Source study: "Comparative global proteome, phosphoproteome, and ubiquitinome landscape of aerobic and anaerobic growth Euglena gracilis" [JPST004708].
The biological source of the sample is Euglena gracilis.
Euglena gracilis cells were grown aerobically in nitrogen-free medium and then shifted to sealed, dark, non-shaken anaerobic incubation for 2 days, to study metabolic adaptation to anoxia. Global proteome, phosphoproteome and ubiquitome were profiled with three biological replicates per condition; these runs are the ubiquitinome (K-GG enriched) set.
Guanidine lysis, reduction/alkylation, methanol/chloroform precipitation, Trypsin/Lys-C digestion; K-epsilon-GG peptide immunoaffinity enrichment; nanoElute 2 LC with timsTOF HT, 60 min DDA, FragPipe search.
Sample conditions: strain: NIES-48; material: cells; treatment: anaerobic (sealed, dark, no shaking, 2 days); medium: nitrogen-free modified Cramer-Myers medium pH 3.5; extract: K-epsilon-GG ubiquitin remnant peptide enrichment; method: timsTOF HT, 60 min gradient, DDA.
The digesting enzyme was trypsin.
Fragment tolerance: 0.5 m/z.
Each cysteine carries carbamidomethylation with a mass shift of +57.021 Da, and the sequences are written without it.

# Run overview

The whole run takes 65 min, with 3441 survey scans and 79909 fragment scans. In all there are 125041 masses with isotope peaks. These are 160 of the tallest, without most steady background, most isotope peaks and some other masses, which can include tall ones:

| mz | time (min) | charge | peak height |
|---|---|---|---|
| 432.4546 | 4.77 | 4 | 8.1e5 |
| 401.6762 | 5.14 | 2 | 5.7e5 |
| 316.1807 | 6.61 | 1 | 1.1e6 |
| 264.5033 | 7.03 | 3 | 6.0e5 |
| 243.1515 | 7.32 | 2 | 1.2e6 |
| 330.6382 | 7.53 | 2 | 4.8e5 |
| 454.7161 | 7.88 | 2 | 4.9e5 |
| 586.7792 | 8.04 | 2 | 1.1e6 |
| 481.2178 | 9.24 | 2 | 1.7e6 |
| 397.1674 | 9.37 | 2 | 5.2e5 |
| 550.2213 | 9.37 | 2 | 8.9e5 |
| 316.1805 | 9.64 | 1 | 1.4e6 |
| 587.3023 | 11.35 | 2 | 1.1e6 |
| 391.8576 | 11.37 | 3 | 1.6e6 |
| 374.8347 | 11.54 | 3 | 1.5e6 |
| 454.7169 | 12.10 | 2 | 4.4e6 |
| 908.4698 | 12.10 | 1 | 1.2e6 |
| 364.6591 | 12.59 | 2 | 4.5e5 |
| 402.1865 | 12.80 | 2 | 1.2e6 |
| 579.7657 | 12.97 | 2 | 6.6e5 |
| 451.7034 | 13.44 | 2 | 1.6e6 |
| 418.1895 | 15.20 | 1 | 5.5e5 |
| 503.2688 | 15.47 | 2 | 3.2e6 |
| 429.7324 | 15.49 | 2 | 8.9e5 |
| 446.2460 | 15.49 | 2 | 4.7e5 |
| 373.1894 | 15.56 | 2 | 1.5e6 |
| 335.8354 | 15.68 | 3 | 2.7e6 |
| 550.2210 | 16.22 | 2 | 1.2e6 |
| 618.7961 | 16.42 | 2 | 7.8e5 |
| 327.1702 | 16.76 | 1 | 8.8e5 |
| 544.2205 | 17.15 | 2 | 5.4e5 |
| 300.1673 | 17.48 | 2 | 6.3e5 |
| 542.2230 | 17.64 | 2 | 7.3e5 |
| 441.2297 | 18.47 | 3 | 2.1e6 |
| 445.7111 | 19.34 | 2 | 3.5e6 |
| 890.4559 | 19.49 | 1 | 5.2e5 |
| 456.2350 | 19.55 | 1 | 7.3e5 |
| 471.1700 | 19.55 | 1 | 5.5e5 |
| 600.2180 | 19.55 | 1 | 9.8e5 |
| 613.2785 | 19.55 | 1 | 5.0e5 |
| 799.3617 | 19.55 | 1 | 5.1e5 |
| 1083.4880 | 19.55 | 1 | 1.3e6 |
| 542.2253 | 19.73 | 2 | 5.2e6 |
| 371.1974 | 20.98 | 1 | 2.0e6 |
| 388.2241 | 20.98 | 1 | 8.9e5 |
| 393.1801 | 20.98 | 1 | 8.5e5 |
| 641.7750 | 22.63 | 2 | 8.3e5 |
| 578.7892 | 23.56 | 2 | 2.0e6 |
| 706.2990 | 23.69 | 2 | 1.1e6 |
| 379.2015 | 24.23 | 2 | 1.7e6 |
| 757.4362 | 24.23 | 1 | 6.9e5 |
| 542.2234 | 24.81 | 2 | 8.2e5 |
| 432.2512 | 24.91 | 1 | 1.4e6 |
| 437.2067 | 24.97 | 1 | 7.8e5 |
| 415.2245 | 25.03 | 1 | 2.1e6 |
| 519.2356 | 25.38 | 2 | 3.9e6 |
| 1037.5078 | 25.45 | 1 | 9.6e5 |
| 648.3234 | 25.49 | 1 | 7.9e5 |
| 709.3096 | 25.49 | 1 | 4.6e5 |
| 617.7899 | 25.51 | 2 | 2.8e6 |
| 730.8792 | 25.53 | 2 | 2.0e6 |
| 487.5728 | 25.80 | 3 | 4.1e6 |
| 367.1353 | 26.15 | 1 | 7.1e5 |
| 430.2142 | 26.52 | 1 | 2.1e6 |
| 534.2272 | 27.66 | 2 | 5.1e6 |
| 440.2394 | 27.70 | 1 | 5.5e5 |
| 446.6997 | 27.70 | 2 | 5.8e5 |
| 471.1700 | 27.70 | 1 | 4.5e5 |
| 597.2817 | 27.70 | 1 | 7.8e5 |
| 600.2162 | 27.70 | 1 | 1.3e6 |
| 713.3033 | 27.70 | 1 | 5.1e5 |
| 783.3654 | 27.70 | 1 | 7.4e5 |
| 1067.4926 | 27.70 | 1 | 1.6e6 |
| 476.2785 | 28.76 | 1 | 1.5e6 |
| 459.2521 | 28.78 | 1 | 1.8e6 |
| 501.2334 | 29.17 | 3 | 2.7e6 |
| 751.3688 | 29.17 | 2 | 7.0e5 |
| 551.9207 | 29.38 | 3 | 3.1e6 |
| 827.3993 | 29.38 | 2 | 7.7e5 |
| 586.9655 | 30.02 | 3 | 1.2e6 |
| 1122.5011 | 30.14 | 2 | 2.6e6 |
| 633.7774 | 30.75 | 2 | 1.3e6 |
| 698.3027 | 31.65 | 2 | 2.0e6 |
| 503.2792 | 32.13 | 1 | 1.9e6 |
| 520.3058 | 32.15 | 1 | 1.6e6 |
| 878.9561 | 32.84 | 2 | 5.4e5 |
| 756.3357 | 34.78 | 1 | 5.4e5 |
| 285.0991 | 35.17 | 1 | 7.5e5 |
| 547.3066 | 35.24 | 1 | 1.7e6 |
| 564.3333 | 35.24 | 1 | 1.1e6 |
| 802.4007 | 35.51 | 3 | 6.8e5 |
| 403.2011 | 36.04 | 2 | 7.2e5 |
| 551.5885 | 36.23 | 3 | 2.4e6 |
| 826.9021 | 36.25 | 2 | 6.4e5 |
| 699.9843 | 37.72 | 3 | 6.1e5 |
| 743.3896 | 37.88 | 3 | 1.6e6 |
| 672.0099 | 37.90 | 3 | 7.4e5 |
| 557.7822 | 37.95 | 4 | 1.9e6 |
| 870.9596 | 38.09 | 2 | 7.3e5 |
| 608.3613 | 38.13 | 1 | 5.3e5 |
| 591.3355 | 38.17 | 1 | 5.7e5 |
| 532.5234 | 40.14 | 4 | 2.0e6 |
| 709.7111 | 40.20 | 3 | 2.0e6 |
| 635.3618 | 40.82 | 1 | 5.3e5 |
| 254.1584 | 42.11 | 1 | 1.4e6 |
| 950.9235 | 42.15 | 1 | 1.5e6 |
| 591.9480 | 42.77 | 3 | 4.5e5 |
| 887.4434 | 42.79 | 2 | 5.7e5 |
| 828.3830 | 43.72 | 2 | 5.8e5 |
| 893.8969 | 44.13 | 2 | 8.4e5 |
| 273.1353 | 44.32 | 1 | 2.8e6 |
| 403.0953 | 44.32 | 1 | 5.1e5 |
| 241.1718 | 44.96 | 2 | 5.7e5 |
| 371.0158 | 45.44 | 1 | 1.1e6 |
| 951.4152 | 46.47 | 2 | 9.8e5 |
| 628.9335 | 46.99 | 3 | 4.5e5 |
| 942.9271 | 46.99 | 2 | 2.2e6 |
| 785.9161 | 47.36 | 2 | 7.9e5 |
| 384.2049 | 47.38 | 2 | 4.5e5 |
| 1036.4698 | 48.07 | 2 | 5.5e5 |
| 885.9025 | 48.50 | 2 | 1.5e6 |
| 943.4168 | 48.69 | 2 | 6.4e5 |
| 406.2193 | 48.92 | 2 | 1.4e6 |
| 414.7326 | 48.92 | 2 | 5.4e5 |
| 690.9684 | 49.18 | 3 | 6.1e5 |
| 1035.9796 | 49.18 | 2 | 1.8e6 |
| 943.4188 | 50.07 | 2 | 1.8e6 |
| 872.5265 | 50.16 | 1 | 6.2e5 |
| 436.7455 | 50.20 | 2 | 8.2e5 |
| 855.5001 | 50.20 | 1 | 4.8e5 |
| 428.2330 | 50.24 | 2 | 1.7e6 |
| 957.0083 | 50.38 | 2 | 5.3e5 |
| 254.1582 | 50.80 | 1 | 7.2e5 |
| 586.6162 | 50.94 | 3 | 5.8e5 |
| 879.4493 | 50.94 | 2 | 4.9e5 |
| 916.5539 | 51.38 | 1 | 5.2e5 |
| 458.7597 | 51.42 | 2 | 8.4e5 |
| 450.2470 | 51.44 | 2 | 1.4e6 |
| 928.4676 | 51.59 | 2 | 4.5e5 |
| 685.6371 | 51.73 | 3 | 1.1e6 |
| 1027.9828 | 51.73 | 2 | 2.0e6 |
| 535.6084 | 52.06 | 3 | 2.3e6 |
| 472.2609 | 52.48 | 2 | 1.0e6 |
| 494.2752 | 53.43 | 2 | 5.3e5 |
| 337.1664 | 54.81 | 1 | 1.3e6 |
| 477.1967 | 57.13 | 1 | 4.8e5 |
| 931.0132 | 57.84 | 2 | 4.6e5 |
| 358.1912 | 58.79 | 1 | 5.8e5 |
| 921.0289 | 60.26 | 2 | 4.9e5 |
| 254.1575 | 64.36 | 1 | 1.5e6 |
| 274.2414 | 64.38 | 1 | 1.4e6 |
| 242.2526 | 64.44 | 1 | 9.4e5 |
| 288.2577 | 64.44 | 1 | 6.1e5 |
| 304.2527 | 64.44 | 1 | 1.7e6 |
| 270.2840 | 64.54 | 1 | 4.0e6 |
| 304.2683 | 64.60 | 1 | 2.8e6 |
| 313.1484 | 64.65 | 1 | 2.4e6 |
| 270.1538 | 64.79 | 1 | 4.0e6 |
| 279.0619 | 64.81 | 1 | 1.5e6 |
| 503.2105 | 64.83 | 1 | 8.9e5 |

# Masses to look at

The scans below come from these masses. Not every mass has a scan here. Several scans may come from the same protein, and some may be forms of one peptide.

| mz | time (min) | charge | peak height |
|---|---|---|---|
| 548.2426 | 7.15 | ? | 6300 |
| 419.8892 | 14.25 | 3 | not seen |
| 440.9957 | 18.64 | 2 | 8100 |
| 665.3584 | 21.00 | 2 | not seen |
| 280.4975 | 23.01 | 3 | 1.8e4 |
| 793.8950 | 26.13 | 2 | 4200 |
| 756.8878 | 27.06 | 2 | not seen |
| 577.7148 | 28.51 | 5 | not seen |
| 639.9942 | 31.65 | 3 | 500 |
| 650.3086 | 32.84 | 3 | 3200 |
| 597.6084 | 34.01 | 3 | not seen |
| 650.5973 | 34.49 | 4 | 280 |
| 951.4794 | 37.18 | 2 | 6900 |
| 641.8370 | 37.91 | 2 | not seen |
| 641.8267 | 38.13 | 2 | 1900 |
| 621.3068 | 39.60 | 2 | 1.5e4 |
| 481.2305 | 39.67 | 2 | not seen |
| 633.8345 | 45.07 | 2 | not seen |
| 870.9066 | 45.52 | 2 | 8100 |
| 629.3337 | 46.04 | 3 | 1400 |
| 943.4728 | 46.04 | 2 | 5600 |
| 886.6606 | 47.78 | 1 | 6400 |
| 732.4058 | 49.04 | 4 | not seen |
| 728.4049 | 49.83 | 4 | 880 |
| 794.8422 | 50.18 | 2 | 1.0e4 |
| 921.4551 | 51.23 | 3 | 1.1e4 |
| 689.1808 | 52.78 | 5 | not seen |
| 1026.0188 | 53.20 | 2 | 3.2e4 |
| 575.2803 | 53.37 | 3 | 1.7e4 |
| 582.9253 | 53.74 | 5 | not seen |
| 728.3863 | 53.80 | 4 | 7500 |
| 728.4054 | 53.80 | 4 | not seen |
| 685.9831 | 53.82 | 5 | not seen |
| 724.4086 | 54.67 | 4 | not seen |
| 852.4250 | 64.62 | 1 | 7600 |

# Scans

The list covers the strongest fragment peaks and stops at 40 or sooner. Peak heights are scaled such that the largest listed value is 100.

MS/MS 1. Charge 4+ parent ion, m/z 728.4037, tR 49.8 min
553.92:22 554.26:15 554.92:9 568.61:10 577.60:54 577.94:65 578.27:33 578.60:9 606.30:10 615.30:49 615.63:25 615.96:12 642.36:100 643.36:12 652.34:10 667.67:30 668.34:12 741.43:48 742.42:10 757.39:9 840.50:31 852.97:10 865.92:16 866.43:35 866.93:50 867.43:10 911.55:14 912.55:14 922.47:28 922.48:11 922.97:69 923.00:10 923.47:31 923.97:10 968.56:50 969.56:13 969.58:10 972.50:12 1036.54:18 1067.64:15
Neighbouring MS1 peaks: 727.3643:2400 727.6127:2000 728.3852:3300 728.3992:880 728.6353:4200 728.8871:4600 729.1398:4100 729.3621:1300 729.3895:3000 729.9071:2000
Explained peaks: 642.36 y6, 741.43 y7 +V, 840.50 y8 +V, 911.55 y9 +A, 968.56 y10 +G, 1067.64 y11 +V, 866.43 b15^2, 577.94 b15^3, 922.97 b16^2 +I, 615.30 b16^3, 972.50 b17^2 +V, 1036.54 b19^2 +GA, 643.36 y6 isotope, 742.42 y7 isotope, 969.56 y10 isotope
Best match: MRVSEVYHGRLAM[Oxidation]LAIVGAVVPDILGK [0.50]; M[Oxidation]RVSEVYHGRLAMLAIVGAVVPDILGK [0.40]
Protein: Chloroplast light-harvesting complex I protein (Lhca5, A8HPC6, Euglena gracilis)

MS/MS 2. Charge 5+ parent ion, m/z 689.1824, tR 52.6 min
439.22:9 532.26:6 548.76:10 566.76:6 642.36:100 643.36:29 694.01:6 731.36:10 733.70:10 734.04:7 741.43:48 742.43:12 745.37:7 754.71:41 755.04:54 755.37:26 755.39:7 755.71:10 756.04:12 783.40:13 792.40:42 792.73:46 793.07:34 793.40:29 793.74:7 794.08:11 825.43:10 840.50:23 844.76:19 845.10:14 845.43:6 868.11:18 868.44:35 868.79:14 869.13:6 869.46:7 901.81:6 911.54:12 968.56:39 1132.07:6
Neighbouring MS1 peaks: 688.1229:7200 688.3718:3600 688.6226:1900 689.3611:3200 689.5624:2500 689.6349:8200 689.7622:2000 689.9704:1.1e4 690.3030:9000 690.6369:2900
Explained peaks: 642.36 y6, 741.43 y7 +V, 840.50 y8 +V, 911.54 y9 +A, 968.56 y10 +G, 532.26 b4, 1132.07 b19^2, 755.04 b19^3, 792.73 b20^3 +I, 825.43 b21^3 +V, 844.76 b22^3 +G, 868.44 b23^3 +A, 731.36 b18^3 or y21-H2O^3, 783.40 y16-NH3^2 or y16-H2O^2, 643.36 y6 isotope, 742.43 y7 isotope
Best match: VFERMRVSEVYHGRLAM[Oxidation]LAIVGAVVPDILGK [0.55]; VFERM[Oxidation]RVSEVYHGRLAMLAIVGAVVPDILGK [0.30]
Protein: Chloroplast light-harvesting complex I protein (Lhca5, A8HPC6, Euglena gracilis)

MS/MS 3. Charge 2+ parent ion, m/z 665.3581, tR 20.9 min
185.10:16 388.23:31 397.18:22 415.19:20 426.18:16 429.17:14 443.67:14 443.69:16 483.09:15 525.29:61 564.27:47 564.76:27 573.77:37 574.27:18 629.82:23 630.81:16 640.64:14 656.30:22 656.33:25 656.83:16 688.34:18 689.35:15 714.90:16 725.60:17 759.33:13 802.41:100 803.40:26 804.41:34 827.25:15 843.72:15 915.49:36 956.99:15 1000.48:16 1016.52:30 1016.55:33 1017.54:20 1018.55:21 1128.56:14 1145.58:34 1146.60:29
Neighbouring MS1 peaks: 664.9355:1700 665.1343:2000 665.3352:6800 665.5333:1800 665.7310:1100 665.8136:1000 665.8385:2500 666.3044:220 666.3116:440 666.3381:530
Explained peaks: 388.23 y3 +QIK, 525.29 y4 +H, 688.34 y5 +Y, 802.41 y6 +N, 915.49 y7 +L, 1016.55 y8 +T, 1145.58 y9 +E, 573.77 y9^2, 629.82 y10^2 +L, 185.10 b2 +AL, 415.19 b4 +ET, 1128.56 y9-NH3, 564.27 y9-H2O^2, 397.18 b4-H2O, 656.33 prec-H2O^2, 803.40 y6 isotope, 1017.54 y8 isotope, 1146.60 y9 isotope
Best match: ALETLNYHQIK [0.99]
Protein: Polyadenylate-binding protein (PABP1A, A0AA51UB21, Euglena gracilis)

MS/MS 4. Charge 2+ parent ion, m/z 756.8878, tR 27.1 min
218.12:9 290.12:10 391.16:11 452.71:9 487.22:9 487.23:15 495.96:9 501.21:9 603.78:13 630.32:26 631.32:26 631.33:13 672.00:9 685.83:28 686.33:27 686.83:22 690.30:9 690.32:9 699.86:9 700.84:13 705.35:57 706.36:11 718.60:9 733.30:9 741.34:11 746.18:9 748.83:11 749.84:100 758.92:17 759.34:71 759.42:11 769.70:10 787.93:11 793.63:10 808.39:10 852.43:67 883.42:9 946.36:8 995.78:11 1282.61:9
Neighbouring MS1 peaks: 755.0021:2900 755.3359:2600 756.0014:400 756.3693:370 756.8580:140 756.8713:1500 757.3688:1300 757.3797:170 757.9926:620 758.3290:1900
Explained peaks: 218.12 y2 +AK, 705.35 y7, 852.43 y8 +F, 685.83 y11^2 +FEK[GG], 290.12 b3 +AAF, 808.39 b6 +EK[GG]F, 501.21 y5-H2O, 630.32 y6-H2O, 631.32 y6-NH3, 391.16 a4, 706.36 y7 isotope
Best match: AAFEK[GG]FGEITSAK [0.80]
Protein: Polyadenylate-binding protein (PABP1A, A0AA51UB21, Euglena gracilis), if the peptide is right

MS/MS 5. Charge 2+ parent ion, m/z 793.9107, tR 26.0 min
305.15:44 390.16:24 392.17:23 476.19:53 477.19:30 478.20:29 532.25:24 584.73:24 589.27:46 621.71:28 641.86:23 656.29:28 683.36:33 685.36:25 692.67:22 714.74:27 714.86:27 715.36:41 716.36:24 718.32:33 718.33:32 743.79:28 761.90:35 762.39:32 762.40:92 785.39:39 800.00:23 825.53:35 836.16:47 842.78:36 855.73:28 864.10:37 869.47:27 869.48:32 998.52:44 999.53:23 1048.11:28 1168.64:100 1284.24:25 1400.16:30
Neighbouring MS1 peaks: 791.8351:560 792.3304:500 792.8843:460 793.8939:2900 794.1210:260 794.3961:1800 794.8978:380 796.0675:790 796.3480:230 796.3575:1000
Explained peaks: 305.15 y3 +TGK, 869.48 y8, 998.52 y9 +E, 1168.64 y11 +GL, 584.73 y11^2, 715.36 y13^2 +M[Oxidation]L, 476.19 b5, 589.27 b6 +L, 718.32 b7 +E, 999.53 y9 isotope
Best match: SAM[Oxidation]LGLEVQSHITGK [0.99]
Protein: Chloroplast light-harvesting complex I protein (Lhca5, A8HPC6, Euglena gracilis)

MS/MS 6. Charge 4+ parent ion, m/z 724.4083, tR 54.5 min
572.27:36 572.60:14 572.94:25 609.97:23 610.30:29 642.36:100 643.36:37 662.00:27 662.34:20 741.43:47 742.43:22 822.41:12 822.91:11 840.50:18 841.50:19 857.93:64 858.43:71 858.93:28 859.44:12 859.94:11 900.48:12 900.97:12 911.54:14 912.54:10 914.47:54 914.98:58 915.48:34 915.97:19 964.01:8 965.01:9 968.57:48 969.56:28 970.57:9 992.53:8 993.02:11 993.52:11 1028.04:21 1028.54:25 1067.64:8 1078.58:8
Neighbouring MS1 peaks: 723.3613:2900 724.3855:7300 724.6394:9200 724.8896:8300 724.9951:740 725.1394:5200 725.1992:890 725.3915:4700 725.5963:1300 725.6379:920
Explained peaks: 642.36 y6, 741.43 y7 +V, 840.50 y8 +V, 911.54 y9 +A, 968.57 y10 +G, 1067.64 y11 +V, 858.43 b15^2, 572.27 b15^3, 914.98 b16^2 +I, 964.01 b17^2 +V, 993.02 b18^2 +G, 1028.54 b19^2 +A, 643.36 y6 isotope, 742.43 y7 isotope, 912.54 y9 isotope, 969.56 y10 isotope
Best match: MRVSEVYHGRLAMLAIVGAVVPDILGK [0.90]
Protein: Chloroplast light-harvesting complex I protein (Lhca5, A8HPC6, Euglena gracilis)

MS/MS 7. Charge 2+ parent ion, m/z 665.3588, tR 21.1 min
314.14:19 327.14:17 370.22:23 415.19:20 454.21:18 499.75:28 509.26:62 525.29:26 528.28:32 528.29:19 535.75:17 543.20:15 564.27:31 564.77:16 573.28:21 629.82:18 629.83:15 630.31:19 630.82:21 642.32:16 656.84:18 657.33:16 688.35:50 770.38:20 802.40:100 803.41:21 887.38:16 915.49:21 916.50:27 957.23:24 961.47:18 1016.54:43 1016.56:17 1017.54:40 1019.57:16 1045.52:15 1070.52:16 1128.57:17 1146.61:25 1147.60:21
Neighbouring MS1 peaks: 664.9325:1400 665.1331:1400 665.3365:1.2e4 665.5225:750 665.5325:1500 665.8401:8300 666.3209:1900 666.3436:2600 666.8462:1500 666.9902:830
The same precursor as scan 3 and at about the same time. Recurring here: that scan's b4, y4, y5, y6, y7, y8, y9^2 and y10^2.
Explained peaks: 525.29 y4, 688.35 y5 +Y, 802.40 y6 +N, 915.49 y7 +L, 1016.54 y8 +T, 509.26 y8^2, 573.28 y9^2 +E, 629.82 y10^2 +L, 314.14 b3 +ALE, 415.19 b4 +T, 528.28 b5 +L, 642.32 b6 +N, 1070.52 b9 +YHQ, 535.75 b9^2, 370.22 y3-H2O, 1128.57 y9-NH3, 564.27 y9-H2O^2, 803.41 y6 isotope
Best match: ALETLNYHQIK [0.99]
Protein: Polyadenylate-binding protein (PABP1A, A0AA51UB21, Euglena gracilis)

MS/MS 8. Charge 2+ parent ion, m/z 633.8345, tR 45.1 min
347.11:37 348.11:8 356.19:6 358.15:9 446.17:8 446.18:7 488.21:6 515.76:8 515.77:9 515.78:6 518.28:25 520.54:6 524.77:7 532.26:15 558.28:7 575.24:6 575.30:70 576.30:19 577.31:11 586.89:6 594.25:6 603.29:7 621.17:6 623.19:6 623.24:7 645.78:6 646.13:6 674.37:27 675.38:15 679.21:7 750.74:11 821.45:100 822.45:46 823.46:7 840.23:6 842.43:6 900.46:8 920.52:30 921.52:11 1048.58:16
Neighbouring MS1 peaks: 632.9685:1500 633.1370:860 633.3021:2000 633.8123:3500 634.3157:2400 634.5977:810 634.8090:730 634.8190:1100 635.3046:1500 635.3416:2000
Explained peaks: 518.28 y4, 575.30 y5 +G, 674.37 y6 +V, 821.45 y7 +F, 920.52 y8 +V, 1048.58 y9 +Q, 524.77 y9^2, 347.11 b3 +SMQ, 446.17 b4 +V, 558.28 y5-NH3, 576.30 y5 isotope, 675.38 y6 isotope, 822.45 y7 isotope, 921.52 y8 isotope
Best match: SMQVFVGPFVR [0.99]
Protein: Polyadenylate-binding protein (PABP1A, A0AA51UB21, Euglena gracilis)

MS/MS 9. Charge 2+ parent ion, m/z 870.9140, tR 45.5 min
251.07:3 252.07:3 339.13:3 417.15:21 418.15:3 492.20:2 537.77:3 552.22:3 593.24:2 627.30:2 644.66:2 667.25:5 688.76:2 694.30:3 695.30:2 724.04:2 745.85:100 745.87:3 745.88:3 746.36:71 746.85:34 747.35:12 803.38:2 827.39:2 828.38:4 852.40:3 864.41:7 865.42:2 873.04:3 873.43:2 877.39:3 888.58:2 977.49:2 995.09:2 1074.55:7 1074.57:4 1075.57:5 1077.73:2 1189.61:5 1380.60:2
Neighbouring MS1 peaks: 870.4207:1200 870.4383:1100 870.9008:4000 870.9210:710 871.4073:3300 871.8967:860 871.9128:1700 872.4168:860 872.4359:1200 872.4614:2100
Explained peaks: 492.20 y4, 593.24 y5 +T, 694.30 y6 +T, 864.41 y8 +GL, 977.49 y9 +L, 1074.55 y10 +P, 537.77 y10^2, 1189.61 y11 +D, 745.85 y14^2 +PGF, 827.39 y15^2 +Y, 251.07 b2 +SY, 552.22 b5 +PGF, 667.25 b6 +D, 877.39 b8 +PL, 865.42 y8 isotope
Best match: SYPGFDPLGLTTEDTK [0.99]
Protein: Chloroplast light-harvesting complex I protein (Lhca5, A8HPC6, Euglena gracilis)

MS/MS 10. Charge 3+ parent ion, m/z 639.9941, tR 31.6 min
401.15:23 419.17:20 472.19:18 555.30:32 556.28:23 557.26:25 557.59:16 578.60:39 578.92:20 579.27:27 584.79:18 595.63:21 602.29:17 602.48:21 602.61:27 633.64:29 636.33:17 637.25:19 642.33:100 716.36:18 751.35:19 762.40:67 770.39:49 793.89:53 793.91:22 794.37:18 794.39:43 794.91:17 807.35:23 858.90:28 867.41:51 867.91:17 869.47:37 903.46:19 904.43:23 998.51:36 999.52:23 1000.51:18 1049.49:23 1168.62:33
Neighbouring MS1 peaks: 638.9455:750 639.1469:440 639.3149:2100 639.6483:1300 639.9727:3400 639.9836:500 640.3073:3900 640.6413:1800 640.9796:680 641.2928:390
Compared with scan 5, the neutral mass is about 331.15 Da heavier. The peaks in common include scan 5's y8, y9, y11 and y11^2. Moved by the same mass: that scan's b7 to 1049.49 (b10 here).
Explained peaks: 555.30 y5, 642.33 y6 +S, 770.39 y7 +Q, 869.47 y8 +V, 998.51 y9 +E, 1168.62 y11 +GL, 584.79 y11^2, 793.89 y15^2, 867.41 y16^2 +M[Oxidation], 578.60 y16^3, 602.61 y17^3 +A, 419.17 b4, 637.25 b6 +AM[Oxidation], 1049.49 b10, 751.35 b14^2, 472.19 b5-H2O, 401.15 b4-H2O or y4-NH3, 807.35 b8 or b15^2, 999.52 y9 isotope
Best match: LAM[Oxidation]SAM[Oxidation]LGLEVQSHITGK [0.99]
Protein: Chloroplast light-harvesting complex I protein (Lhca5, A8HPC6, Euglena gracilis)

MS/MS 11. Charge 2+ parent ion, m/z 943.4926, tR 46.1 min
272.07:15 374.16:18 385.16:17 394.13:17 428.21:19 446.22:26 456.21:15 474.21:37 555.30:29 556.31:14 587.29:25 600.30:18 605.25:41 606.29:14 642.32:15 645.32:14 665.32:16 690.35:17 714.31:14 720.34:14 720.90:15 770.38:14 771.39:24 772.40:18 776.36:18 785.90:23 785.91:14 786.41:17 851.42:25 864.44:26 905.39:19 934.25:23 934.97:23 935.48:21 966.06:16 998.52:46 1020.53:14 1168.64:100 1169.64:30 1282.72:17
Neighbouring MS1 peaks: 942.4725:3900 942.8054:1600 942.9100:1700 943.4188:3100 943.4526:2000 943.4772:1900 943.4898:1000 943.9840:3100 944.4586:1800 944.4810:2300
Compared with scan 10, this peptide measures about 31.99 Da lighter. The peaks in common include scan 10's y5, y6, y7, y9 and y11. Shifted by that mass: that scan's b6 to 605.25.
Explained peaks: 555.30 y5, 642.32 y6 +S, 770.38 y7 +Q, 998.52 y9 +EV, 1168.64 y11 +GL, 785.90 y15^2, 474.21 b5, 605.25 b6 +M, 385.16 b4-H2O, 456.21 b5-H2O, 587.29 b6-H2O, 446.22 a5, 690.35 a7, 851.42 y8-H2O or y16^2, 606.29 b6 isotope, 1169.64 y11 isotope
Best match: LAMSAMLGLEVQSHITGK [0.99]
Protein: Chloroplast light-harvesting complex I protein (Lhca5, A8HPC6, Euglena gracilis)

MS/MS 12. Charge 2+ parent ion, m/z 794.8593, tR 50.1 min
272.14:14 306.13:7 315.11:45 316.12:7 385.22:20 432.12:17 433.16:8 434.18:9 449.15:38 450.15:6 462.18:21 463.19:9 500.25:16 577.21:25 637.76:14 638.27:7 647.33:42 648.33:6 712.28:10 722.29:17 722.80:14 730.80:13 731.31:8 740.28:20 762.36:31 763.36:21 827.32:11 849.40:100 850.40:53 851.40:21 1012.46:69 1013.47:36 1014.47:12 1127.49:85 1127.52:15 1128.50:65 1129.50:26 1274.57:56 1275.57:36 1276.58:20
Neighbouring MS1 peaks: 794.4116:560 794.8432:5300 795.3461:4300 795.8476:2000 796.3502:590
Explained peaks: 272.14 y2 +PR, 385.22 y3 +L, 500.25 y4 +D, 647.33 y5 +F, 762.36 y6 +D, 849.40 y7 +S, 1012.46 y8 +Y, 1127.49 y9 +D, 1274.57 y10 +F, 637.76 y10^2, 730.80 y11^2 +W, 315.11 b3 +GAW, 462.18 b4 +F, 577.21 b5 +D, 740.28 b6 +Y, 827.32 b7 +S, 722.29 b6-H2O, 434.18 a4, 712.28 a6, 463.19 b4 isotope, 648.33 y5 isotope, 850.40 y7 isotope, 1013.47 y8 isotope, 1275.57 y10 isotope
Best match: GAWFDYSDFDLPR [0.99]
Protein: Chloroplast light-harvesting complex I protein (Lhca5, A8HPC6, Euglena gracilis)

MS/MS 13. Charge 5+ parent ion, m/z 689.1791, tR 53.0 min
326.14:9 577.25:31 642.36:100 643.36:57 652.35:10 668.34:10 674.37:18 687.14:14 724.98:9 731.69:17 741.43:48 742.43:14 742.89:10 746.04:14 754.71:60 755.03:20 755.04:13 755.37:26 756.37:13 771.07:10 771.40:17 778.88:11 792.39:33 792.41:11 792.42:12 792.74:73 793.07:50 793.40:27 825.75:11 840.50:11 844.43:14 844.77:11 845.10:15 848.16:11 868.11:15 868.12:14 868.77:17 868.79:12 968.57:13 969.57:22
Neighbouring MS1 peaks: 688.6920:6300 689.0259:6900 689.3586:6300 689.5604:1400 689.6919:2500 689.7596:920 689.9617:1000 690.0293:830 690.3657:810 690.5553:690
Against scan 6, this peptide measures about 547.26 Da heavier. Recurring here: that scan's y6, y7, y8 and y10. Shifted by that mass, divided by the ion's charge: that scan's b15^3 to 754.71 (b19^3 here).
Explained peaks: 642.36 y6, 741.43 y7 +V, 840.50 y8 +V, 968.57 y10 +GA, 754.71 b19^3, 825.75 b21^3 +IV, 844.77 b22^3 +G, 792.39 y16^2 or b20^3, 742.43 y7 isotope
Best match: VFERMRVSEVYHGRLAM[Oxidation]LAIVGAVVPDILGK [0.65]; VFERM[Oxidation]RVSEVYHGRLAMLAIVGAVVPDILGK [0.20]
Protein: Chloroplast light-harvesting complex I protein (Lhca5, A8HPC6, Euglena gracilis)

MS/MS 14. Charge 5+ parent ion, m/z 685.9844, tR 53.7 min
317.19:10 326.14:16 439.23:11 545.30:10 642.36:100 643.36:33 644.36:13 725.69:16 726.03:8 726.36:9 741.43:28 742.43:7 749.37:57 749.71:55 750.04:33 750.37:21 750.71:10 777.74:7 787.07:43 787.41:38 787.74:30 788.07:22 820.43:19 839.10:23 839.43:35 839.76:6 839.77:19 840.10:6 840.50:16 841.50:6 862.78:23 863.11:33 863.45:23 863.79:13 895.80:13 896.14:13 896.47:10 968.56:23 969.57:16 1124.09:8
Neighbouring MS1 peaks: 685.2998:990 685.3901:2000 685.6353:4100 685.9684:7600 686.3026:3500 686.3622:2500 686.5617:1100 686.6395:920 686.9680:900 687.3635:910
Compared with scan 6, this peptide measures about 531.28 Da heavier. The peaks in common include scan 6's y6, y7 and y10. Moved by the same mass, divided by the ion's charge: scan 6's b15^2 to 1124.09 (b19^2 here), b15^3 to 749.37 (b19^3 here).
Explained peaks: 317.19 y3 +LGK, 545.30 y5 +DI, 642.36 y6 +P, 741.43 y7 +V, 968.56 y10 +GAV, 1124.09 b19^2, 749.37 b19^3, 787.41 b20^3 +I, 820.43 b21^3 +V, 839.43 b22^3 +G, 863.11 b23^3 +A, 896.14 b24^3 +V, 643.36 y6 isotope, 742.43 y7 isotope, 969.57 y10 isotope
Best match: VFERMRVSEVYHGRLAMLAIVGAVVPDILGK [0.90]
Protein: Chloroplast light-harvesting complex I protein (Lhca5, A8HPC6, Euglena gracilis)

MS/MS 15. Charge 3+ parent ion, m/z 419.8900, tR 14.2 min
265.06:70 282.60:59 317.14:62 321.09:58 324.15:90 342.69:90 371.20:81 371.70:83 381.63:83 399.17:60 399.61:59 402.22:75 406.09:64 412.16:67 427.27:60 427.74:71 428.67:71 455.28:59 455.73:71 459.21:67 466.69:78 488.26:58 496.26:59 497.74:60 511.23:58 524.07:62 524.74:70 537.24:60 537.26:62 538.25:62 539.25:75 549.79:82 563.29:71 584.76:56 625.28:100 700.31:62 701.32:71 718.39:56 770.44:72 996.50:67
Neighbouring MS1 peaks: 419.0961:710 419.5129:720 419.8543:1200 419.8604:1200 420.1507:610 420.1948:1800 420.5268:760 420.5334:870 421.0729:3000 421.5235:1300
Explained peaks: nothing assigned
Best match: unidentified

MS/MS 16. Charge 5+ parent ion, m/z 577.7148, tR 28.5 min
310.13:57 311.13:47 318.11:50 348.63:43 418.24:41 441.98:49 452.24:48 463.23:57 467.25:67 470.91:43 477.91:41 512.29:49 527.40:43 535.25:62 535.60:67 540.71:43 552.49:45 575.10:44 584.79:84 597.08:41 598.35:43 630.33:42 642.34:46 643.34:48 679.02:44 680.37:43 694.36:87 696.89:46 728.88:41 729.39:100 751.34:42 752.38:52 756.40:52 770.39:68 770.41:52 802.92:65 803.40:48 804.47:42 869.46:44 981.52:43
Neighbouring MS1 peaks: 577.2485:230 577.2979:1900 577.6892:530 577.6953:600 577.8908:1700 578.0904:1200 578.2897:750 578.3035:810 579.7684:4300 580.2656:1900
Compared with scan 10, the neutral mass is about 966.58 Da heavier. Shared peaks include that scan's y6, y7 and y8.
Explained peaks: 418.24 y4, 642.34 y6 +SH, 770.39 y7 +Q, 869.46 y8 +V, 512.29 b4, 729.39 b13^2, 802.92 b14^2 +M[Oxidation]
Best match: LREIKNGRLAM[Oxidation]SAM[Oxidation]LGLEVQSHITGK [0.90]
Protein: Chloroplast light-harvesting complex I protein (Lhca5, A8HPC6, Euglena gracilis)

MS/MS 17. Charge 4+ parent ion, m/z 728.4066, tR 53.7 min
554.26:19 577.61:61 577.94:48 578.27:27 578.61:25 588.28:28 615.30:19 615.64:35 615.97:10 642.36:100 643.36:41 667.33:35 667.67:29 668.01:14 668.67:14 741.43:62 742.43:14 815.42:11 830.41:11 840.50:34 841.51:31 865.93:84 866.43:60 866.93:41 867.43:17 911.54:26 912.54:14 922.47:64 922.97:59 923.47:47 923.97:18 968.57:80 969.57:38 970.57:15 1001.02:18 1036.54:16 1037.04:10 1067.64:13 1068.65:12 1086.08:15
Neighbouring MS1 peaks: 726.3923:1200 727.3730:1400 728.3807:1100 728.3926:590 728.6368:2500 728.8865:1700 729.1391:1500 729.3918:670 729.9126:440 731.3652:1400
Relative to scan 6, this peptide measures about 15.99 Da heavier. Recurring here: scan 6's y6, y7, y8, y9, y10 and y11. Shifted by that mass, divided by the ion's charge: that scan's b15^2 to 865.93, b15^3 to 577.94, b16^2 to 922.97, b18^2 to 1001.02, b19^2 to 1036.54.
Explained peaks: 642.36 y6, 741.43 y7 +V, 840.50 y8 +V, 911.54 y9 +A, 968.57 y10 +G, 1067.64 y11 +V, 830.41 b14^2, 554.26 b14^3, 865.93 b15^2 +A, 577.94 b15^3, 922.97 b16^2 +I, 615.64 b16^3, 1001.02 b18^2 +VG, 667.67 b18^3, 1036.54 b19^2 +A, 1086.08 b20^2 +V, 643.36 y6 isotope, 742.43 y7 isotope, 912.54 y9 isotope, 969.57 y10 isotope
Best match: MRVSEVYHGRLAM[Oxidation]LAIVGAVVPDILGK [0.55]; M[Oxidation]RVSEVYHGRLAMLAIVGAVVPDILGK [0.35]
Protein: Chloroplast light-harvesting complex I protein (Lhca5, A8HPC6, Euglena gracilis)

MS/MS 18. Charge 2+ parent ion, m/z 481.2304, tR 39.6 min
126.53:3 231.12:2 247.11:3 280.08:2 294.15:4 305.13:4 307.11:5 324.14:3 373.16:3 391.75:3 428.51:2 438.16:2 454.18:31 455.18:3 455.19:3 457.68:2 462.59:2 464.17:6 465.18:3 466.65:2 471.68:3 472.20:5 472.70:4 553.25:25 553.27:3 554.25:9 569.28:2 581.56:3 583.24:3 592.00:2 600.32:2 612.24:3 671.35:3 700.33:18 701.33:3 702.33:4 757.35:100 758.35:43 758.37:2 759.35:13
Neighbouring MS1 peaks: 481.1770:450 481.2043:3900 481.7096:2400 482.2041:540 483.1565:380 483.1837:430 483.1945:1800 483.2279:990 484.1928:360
Explained peaks: 294.15 y2 +FK, 454.18 y3 +C, 553.25 y4 +V, 700.33 y5 +F, 757.35 y6 +G, 472.20 prec-H2O^2, 455.18 y3 isotope, 701.33 y5 isotope, 758.35 y6 isotope
Best match: GFGFVCFK [0.98]
Protein: Polyadenylate-binding protein (PABP1A, A0AA51UB21, Euglena gracilis)

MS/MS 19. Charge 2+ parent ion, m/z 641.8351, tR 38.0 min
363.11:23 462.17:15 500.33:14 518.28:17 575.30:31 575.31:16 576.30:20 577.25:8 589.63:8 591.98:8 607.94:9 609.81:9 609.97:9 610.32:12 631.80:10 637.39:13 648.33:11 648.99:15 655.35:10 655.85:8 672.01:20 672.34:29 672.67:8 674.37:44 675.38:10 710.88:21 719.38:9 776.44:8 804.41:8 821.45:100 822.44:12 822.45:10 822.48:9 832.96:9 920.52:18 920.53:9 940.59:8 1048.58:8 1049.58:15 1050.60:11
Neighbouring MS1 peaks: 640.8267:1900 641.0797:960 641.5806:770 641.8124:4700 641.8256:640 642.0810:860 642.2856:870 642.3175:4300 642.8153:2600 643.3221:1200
Relative to scan 8, this peptide measures about 16.00 Da heavier. Recurring here: scan 8's y4, y5, y6, y7, y8 and y9. Moved by the same mass: scan 8's b3 to 363.11, b4 to 462.17.
Explained peaks: 518.28 y4, 575.30 y5 +G, 674.37 y6 +V, 821.45 y7 +F, 920.52 y8 +V, 1048.58 y9 +Q, 363.11 b3 +SM[Oxidation]Q, 462.17 b4 +V, 500.33 y4-H2O, 804.41 y7-NH3, 675.38 y6 isotope, 822.44 y7 isotope
Best match: SM[Oxidation]QVFVGPFVR [0.99]
Protein: Polyadenylate-binding protein (PABP1A, A0AA51UB21, Euglena gracilis)

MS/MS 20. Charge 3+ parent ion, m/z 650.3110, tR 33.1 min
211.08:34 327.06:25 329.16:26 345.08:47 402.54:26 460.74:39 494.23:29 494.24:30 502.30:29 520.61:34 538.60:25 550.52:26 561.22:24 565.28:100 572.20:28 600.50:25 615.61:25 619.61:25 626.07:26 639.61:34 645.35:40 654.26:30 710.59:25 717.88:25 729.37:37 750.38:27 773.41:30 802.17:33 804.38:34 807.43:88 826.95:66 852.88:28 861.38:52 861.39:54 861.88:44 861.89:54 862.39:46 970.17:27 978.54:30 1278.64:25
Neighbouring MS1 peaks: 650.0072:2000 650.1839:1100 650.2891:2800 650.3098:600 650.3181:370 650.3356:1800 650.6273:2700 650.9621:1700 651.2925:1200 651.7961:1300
Explained peaks: 494.24 y4, 565.28 y5 +A, 807.43 y6 +K[GG], 460.74 y7^2 +L, 1278.64 y11, 639.61 y11^2, 804.38 y14^2 +DNV, 861.39 y15^2 +D, 572.20 b5, 211.08 b2-NH3, 654.26 b6-NH3, 852.88 y15-NH3^2 or y15-H2O^2
Best match: NLDDNVDDAGLK[GG]AAFEK [0.99]
Protein: Polyadenylate-binding protein (PABP1A, A0AA51UB21, Euglena gracilis)

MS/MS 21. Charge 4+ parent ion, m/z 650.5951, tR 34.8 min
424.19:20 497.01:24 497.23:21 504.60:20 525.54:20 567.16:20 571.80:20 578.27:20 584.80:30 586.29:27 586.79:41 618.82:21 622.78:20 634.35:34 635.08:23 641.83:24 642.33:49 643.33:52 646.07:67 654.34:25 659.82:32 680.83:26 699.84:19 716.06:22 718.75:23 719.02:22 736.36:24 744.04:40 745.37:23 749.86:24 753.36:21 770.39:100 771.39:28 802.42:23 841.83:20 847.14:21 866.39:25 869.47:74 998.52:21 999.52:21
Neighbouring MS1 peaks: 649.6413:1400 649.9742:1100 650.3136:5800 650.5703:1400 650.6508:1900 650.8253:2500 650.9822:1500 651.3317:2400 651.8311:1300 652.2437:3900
Compared with scan 16, the neutral mass is about 285.19 Da lighter. Shared peaks include scan 16's y6, y7 and y8. Shifted by that mass, divided by the ion's charge: scan 16's b13^2 to 586.79 (b11^2 here).
Explained peaks: 642.33 y6, 770.39 y7 +Q, 869.47 y8 +V, 998.52 y9 +E, 584.80 y11^2 +GL, 641.83 y12^2 +L, 744.04 y21^3, 586.79 b11^2, 659.82 b12^2 +M[Oxidation], 745.37 b14^2 +LG, 866.39 b16^2 +LE, 753.36 y7-NH3, 646.07 prec-H2O^4, 771.39 y7 isotope
Best match: EIKNGRLAMSAM[Oxidation]LGLEVQSHITGK [0.60]; EIKNGRLAM[Oxidation]SAMLGLEVQSHITGK [0.25]
Protein: Chloroplast light-harvesting complex I protein (Lhca5, A8HPC6, Euglena gracilis)

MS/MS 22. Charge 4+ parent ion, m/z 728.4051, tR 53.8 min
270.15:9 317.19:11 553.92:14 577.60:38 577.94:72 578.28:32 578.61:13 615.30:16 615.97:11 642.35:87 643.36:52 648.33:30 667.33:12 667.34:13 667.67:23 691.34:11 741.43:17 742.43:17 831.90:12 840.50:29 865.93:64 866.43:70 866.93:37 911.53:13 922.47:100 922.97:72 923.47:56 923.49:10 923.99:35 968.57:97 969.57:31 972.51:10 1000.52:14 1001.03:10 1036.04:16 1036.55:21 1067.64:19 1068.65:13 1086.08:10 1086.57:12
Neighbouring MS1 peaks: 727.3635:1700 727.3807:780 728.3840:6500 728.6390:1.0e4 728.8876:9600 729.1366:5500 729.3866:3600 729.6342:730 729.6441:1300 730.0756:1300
Relative to scan 6, this peptide measures about 15.99 Da heavier. Recurring here: scan 6's y6, y7, y8, y9, y10 and y11. Shifted by that mass, divided by the ion's charge: that scan's b15^2 to 866.43, b15^3 to 577.94, b16^2 to 922.47, b18^2 to 1000.52, b19^2 to 1036.04.
Explained peaks: 317.19 y3 +LGK, 642.35 y6 +PDI, 741.43 y7 +V, 840.50 y8 +V, 911.53 y9 +A, 968.57 y10 +G, 1067.64 y11 +V, 866.43 b15^2, 577.94 b15^3, 922.47 b16^2 +I, 972.51 b17^2 +V, 648.33 b17^3, 1000.52 b18^2 +G, 667.67 b18^3, 1036.04 b19^2 +A, 1086.08 b20^2 +V, 270.15 b2-H2O, 691.34 b19^3 or b12-H2O^2, 969.57 y10 isotope, 1068.65 y11 isotope
Best match: MRVSEVYHGRLAM[Oxidation]LAIVGAVVPDILGK [0.55]; M[Oxidation]RVSEVYHGRLAMLAIVGAVVPDILGK [0.30]
Protein: Chloroplast light-harvesting complex I protein (Lhca5, A8HPC6, Euglena gracilis)

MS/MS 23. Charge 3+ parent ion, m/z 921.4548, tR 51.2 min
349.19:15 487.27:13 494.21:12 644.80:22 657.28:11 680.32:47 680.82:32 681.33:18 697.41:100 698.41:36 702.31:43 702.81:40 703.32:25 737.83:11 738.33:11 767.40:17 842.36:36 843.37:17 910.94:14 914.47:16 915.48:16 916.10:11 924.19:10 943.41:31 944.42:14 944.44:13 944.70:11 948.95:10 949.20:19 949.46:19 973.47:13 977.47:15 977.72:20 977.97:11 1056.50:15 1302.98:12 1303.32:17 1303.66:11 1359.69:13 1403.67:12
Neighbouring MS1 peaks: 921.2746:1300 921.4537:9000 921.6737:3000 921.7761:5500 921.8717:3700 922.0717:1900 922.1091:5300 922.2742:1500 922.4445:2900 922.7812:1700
Explained peaks: 494.21 y4, 657.28 y5 +Y, 842.36 y7 +GQ, 943.41 y8 +T, 1056.50 y9 +L, 1403.67 y12 +PSY, 702.31 y12^2, 738.33 y13^2 +A, 767.40 b6, 914.47 b7 +F, 644.80 b11^2, 1359.69 b12 +A, 680.32 b12^2, 910.94 b16^2, 915.48 prec-H2O^3, 843.37 y7 isotope, 944.42 y8 isotope
Best match: VDRPLWFPGGYAPSYLTGQYFGDR [0.90]
Protein: Chloroplast light-harvesting complex I protein (Lhca5, A8HPC6, Euglena gracilis)

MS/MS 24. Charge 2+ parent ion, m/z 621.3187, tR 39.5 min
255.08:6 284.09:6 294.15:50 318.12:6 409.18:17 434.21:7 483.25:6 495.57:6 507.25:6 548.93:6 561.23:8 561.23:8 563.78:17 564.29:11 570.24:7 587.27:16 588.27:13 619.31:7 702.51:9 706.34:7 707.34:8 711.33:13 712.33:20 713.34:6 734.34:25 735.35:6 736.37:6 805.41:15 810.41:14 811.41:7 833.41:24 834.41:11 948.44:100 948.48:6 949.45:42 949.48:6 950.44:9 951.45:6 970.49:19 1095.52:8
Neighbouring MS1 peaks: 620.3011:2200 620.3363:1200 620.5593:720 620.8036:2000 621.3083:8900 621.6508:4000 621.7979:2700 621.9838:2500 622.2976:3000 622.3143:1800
Explained peaks: 294.15 y2 +FK, 409.18 y3 +D, 970.49 y8, 563.78 y9^2 +R, 587.27 b5, 734.34 b6 +F, 833.41 b7 +V, 948.44 b8 +D, 1095.52 b9 +F, 255.08 b2-NH3, 570.24 b5-NH3, 706.34 a6, 805.41 a7, 735.35 b6 isotope, 834.41 b7 isotope
Best match: DRPFAFVDFK [0.99]
Protein: Polyadenylate-binding protein (PABP1A, A0AA51UB21, Euglena gracilis)

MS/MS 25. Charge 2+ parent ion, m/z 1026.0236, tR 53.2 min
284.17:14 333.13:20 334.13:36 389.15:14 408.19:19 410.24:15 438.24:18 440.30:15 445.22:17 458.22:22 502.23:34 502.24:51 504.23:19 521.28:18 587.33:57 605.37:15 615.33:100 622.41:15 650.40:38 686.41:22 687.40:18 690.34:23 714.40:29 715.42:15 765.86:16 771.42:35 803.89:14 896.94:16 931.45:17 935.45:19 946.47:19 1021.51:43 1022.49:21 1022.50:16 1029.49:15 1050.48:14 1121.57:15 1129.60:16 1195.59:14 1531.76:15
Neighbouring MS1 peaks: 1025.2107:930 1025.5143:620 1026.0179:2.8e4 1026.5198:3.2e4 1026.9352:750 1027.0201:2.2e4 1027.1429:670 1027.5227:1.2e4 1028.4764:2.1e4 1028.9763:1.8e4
Explained peaks: 408.19 y3 +FNK, 521.28 y4 +L, 1021.51 y8, 803.89 y14^2, 445.22 b4, 502.24 b5 +G, 615.33 b6 +I, 714.40 b7 +V, 771.42 b8 +G, 931.45 b9 +C, 504.23 y4-NH3, 690.34 y5-NH3, 946.47 y7-H2O, 1531.76 y13-H2O, 587.33 a6, 686.41 a7, 715.42 b7 isotope, 1022.49 y8 isotope
Best match: LAM[Oxidation]LGIVGCVGQEWLFNK [0.99]
Protein: Chloroplast light-harvesting complex I protein (Lhca5, A8HPC6, Euglena gracilis)

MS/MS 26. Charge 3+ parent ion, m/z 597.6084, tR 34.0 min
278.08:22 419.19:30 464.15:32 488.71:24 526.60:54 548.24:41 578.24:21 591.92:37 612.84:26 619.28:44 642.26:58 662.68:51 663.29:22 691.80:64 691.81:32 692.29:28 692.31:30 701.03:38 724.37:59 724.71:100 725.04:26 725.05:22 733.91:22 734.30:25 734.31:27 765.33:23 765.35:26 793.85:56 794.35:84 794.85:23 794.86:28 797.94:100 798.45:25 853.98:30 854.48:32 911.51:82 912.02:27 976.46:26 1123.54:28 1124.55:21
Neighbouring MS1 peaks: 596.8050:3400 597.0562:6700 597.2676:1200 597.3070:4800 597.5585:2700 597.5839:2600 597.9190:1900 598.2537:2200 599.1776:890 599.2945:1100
Explained peaks: 419.19 y4, 548.24 y5 +E, 619.28 y6 +A, 734.31 y7 +D, 976.46 y8 +K[GG], 488.71 y8^2, 1123.54 y9 +F, 642.26 y10^2 +C, 691.80 y11^2 +V, 765.35 y12^2 +F, 794.35 y13^2 +G, 591.92 prec-H2O^3, 1124.55 y9 isotope
Best match: GFGFVCFK[GG]DAESANK [0.99]
Protein: Polyadenylate-binding protein (PABP1A, A0AA51UB21, Euglena gracilis)

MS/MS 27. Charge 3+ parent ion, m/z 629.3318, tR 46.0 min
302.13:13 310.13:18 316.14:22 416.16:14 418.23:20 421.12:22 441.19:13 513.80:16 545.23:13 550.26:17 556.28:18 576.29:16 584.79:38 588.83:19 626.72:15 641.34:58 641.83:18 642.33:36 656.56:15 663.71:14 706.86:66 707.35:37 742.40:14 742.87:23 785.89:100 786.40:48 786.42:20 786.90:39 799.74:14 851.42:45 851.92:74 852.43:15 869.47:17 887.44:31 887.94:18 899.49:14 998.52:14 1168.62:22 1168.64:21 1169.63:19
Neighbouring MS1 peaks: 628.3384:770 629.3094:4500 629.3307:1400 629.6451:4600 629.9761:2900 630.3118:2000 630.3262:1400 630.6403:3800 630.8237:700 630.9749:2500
The same neutral mass as scan 11, at another charge and at about the same time. The peaks in common include scan 11's y6, y9, y11 and y15^2.
Explained peaks: 418.23 y4, 642.33 y6 +SH, 869.47 y8 +VQ, 998.52 y9 +E, 556.28 y10^2 +L, 1168.62 y11 +G, 584.79 y11^2, 641.34 y12^2 +L, 706.86 y13^2 +M, 742.87 y14^2 +A, 785.89 y15^2 +S, 851.92 y16^2 +M, 887.44 y17^2 +A, 316.14 b3 +LAM, 576.29 y11-NH3^2 or y11-H2O^2
Best match: LAMSAMLGLEVQSHITGK [0.99]
Protein: Chloroplast light-harvesting complex I protein (Lhca5, A8HPC6, Euglena gracilis)

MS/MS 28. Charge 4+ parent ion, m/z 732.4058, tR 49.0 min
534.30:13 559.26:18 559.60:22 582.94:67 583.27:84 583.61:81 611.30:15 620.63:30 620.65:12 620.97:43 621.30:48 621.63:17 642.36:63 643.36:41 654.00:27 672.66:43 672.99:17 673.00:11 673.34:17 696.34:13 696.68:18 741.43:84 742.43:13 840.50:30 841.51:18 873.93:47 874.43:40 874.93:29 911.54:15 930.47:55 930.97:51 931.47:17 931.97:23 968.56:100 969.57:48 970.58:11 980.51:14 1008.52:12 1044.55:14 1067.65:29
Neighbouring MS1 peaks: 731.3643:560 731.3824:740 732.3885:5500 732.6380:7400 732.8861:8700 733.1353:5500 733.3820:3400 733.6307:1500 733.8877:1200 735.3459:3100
Relative to scan 6, the neutral mass is about 31.99 Da heavier. Recurring here: that scan's y6, y7, y8, y9, y10 and y11. Shifted by that mass, divided by the ion's charge: that scan's b15^2 to 873.93, b15^3 to 583.27, b18^2 to 1008.52, b19^2 to 1044.55.
Explained peaks: 642.36 y6, 741.43 y7 +V, 840.50 y8 +V, 911.54 y9 +A, 968.56 y10 +G, 1067.65 y11 +V, 534.30 y11^2, 559.60 b14^3, 873.93 b15^2 +A, 583.27 b15^3, 930.47 b16^2 +I, 620.97 b16^3, 980.51 b17^2 +V, 654.00 b17^3, 1008.52 b18^2 +G, 1044.55 b19^2 +A, 696.68 b19^3, 672.66 b18^3 or b11^2, 742.43 y7 isotope, 841.51 y8 isotope, 969.57 y10 isotope
Best match: M[Oxidation]RVSEVYHGRLAM[Oxidation]LAIVGAVVPDILGK [0.90]
Protein: Chloroplast light-harvesting complex I protein (Lhca5, A8HPC6, Euglena gracilis)

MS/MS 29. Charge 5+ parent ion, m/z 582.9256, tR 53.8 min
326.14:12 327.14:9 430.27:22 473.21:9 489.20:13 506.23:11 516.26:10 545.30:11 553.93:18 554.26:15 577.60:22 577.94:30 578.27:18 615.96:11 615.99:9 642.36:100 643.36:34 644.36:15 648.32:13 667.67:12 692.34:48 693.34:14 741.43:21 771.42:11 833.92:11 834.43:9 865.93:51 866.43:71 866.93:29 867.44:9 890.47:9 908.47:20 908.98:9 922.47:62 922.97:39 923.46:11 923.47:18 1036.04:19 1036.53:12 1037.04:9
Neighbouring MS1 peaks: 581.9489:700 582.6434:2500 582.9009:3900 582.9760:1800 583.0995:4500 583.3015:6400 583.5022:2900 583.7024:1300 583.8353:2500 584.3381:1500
Compared with scan 28, the neutral mass is about 16.00 Da lighter. Shared peaks include scan 28's y6 and y7. Shifted by that mass, divided by the ion's charge: scan 28's b14^3 to 554.26, b15^3 to 577.94.
Explained peaks: 430.27 y4, 545.30 y5 +D, 642.36 y6 +P, 741.43 y7 +V, 554.26 b14^3, 866.43 b15^2 +A, 577.94 b15^3, 922.97 b16^2 +I, 667.67 b18^3 +VG, 1036.04 b19^2 +A, 643.36 y6 isotope
Best match: MRVSEVYHGRLAM[Oxidation]LAIVGAVVPDILGK [0.50]; M[Oxidation]RVSEVYHGRLAMLAIVGAVVPDILGK [0.40]
Protein: Chloroplast light-harvesting complex I protein (Lhca5, A8HPC6, Euglena gracilis)

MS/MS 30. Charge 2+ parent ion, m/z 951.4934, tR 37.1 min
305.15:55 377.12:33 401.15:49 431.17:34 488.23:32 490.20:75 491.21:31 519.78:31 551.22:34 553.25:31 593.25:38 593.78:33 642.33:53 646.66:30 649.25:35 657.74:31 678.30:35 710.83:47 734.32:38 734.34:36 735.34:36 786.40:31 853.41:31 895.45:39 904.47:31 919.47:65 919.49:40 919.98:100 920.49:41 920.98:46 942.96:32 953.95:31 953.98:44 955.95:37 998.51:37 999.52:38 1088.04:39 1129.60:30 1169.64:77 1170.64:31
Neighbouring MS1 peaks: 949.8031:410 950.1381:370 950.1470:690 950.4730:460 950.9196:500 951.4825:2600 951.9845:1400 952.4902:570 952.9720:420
Relative to scan 11, the neutral mass is about 16.00 Da heavier. Recurring here: that scan's y6 and y9. Moved by the same mass: scan 11's b5 to 490.20.
Explained peaks: 305.15 y3 +TGK, 642.33 y6 +SHI, 998.51 y9 +EVQ, 490.20 b5, 734.32 b7 +ML, 904.47 b9 +GL, 401.15 b4-H2O, 491.21 b5 isotope
Best match: LAM[Oxidation]SAMLGLEVQSHITGK [0.70]; LAMSAM[Oxidation]LGLEVQSHITGK [0.20]
Protein: Chloroplast light-harvesting complex I protein (Lhca5, A8HPC6, Euglena gracilis)

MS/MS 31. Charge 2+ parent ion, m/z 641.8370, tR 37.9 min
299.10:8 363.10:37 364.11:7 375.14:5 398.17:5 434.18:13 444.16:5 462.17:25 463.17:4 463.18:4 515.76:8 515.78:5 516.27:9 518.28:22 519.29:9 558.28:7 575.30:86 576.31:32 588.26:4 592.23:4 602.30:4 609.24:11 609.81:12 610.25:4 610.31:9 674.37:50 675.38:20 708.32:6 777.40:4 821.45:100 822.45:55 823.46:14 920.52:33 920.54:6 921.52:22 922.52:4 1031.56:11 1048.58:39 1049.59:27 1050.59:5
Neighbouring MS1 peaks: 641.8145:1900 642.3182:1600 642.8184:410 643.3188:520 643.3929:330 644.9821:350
Same precursor as scan 19 and at about the same time. The peaks in common include that scan's b3, b4, y4, y5, y6, y7, y8 and y9.
Explained peaks: 518.28 y4, 575.30 y5 +G, 674.37 y6 +V, 821.45 y7 +F, 920.52 y8 +V, 1048.58 y9 +Q, 363.10 b3 +SM[Oxidation]Q, 462.17 b4 +V, 609.24 b5 +F, 708.32 b6 +V, 558.28 y5-NH3, 1031.56 y9-NH3, 444.16 b4-H2O, 592.23 b5-NH3, 434.18 a4, 364.11 b3 isotope, 463.17 b4 isotope, 519.29 y4 isotope, 576.31 y5 isotope, 675.38 y6 isotope, 822.45 y7 isotope, 1049.59 y9 isotope
Best match: SM[Oxidation]QVFVGPFVR [0.99]
Protein: Polyadenylate-binding protein (PABP1A, A0AA51UB21, Euglena gracilis)

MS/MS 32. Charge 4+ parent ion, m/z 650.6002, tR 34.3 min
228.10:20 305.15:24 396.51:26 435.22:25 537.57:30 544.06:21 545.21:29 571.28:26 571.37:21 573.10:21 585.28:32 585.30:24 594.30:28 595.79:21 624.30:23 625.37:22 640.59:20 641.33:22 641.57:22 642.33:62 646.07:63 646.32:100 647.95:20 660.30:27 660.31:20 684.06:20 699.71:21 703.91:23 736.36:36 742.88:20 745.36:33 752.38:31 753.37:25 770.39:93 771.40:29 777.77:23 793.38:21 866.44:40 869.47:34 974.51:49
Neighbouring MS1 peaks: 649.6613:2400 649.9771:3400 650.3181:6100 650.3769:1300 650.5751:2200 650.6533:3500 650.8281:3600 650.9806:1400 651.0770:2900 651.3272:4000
Against scan 16, the neutral mass is about 285.17 Da lighter. Shared peaks include scan 16's y6, y7 and y8. Shifted by that mass, divided by the ion's charge: that scan's b14^2 to 660.30 (b12^2 here).
Explained peaks: 305.15 y3 +TGK, 642.33 y6 +SHI, 770.39 y7 +Q, 869.47 y8 +V, 435.22 y8^2, 641.57 y12^2, 742.88 y14^2 +AM, 594.30 b11^2, 660.30 b12^2 +M, 745.36 b14^2 +LG, 866.44 b16^2 +LE, 624.30 y6-H2O, 646.32 prec-H2O^4, 771.40 y7 isotope
Best match: EIKNGRLAM[Oxidation]SAMLGLEVQSHITGK [0.80]; EIKNGRLAMSAM[Oxidation]LGLEVQSHITGK [0.05]
Protein: Chloroplast light-harvesting complex I protein (Lhca5, A8HPC6, Euglena gracilis)

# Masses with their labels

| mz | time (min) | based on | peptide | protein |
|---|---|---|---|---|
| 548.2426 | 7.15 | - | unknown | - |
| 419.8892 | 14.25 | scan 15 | unknown | - |
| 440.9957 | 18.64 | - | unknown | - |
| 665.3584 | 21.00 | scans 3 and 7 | ALETLNYHQIK | PABP1A |
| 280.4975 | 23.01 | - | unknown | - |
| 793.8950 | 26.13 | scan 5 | SAM[Oxidation]LGLEVQSHITGK | Lhca5 |
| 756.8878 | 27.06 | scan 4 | AAFEK[GG]FGEITSAK (uncertain) | PABP1A, if the peptide is right |
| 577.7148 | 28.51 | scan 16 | LREIKNGRLAM[Oxidation]SAM[Oxidation]LGLEVQSHITGK | Lhca5 |
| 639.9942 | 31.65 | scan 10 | LAM[Oxidation]SAM[Oxidation]LGLEVQSHITGK | Lhca5 |
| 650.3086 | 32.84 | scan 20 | NLDDNVDDAGLK[GG]AAFEK | PABP1A |
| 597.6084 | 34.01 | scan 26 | GFGFVCFK[GG]DAESANK | PABP1A |
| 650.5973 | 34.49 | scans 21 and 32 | EIKNGRLAM[Oxidation]SAMLGLEVQSHITGK (site uncertain) | Lhca5 |
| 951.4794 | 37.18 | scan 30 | LAM[Oxidation]SAMLGLEVQSHITGK (site uncertain) | Lhca5 |
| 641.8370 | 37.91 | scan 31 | SM[Oxidation]QVFVGPFVR | PABP1A |
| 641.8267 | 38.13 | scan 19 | SM[Oxidation]QVFVGPFVR | PABP1A |
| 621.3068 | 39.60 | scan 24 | DRPFAFVDFK | PABP1A |
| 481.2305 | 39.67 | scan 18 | GFGFVCFK | PABP1A |
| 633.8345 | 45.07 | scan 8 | SMQVFVGPFVR | PABP1A |
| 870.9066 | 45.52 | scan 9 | SYPGFDPLGLTTEDTK | Lhca5 |
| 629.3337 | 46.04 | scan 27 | LAMSAMLGLEVQSHITGK | Lhca5 |
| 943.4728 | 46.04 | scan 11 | LAMSAMLGLEVQSHITGK | Lhca5 |
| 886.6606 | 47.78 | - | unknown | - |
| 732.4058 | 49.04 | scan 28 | M[Oxidation]RVSEVYHGRLAM[Oxidation]LAIVGAVVPDILGK | Lhca5 |
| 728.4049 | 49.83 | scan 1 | MRVSEVYHGRLAM[Oxidation]LAIVGAVVPDILGK (site uncertain) | Lhca5 |
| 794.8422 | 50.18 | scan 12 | GAWFDYSDFDLPR | Lhca5 |
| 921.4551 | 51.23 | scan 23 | VDRPLWFPGGYAPSYLTGQYFGDR | Lhca5 |
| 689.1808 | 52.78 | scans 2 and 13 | VFERMRVSEVYHGRLAM[Oxidation]LAIVGAVVPDILGK (site uncertain) | Lhca5 |
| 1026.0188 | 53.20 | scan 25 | LAM[Oxidation]LGIVGCVGQEWLFNK | Lhca5 |
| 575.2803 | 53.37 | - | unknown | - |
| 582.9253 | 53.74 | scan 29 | MRVSEVYHGRLAM[Oxidation]LAIVGAVVPDILGK (site uncertain) | Lhca5 |
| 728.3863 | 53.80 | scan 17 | MRVSEVYHGRLAM[Oxidation]LAIVGAVVPDILGK (site uncertain) | Lhca5 |
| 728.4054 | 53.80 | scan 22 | MRVSEVYHGRLAM[Oxidation]LAIVGAVVPDILGK (site uncertain) | Lhca5 |
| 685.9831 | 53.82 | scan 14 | VFERMRVSEVYHGRLAMLAIVGAVVPDILGK | Lhca5 |
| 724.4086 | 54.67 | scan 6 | MRVSEVYHGRLAMLAIVGAVVPDILGK | Lhca5 |
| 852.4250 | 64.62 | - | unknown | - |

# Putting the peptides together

- Scans 1, 2, 5, 6, 9, 10, 11, 12, 13, 14, 16, 17, 21, 22, 23, 25, 27, 28, 29, 30 and 32: 10 peptides of Chloroplast light-harvesting complex I protein (Lhca5, A8HPC6, Euglena gracilis). These scans cover residues 56-86, 118-159, 193-216 and 229-259 of its 926 residues.
- Scans 3, 7, 8, 18, 19, 20, 24, 26 and 31: 6 peptides of Polyadenylate-binding protein (PABP1A, A0AA51UB21, Euglena gracilis). These scans cover residues 68-78, 166-176, 226-235, 301-317 and 338-352 of its 619 residues. Scan 4 may belong here too.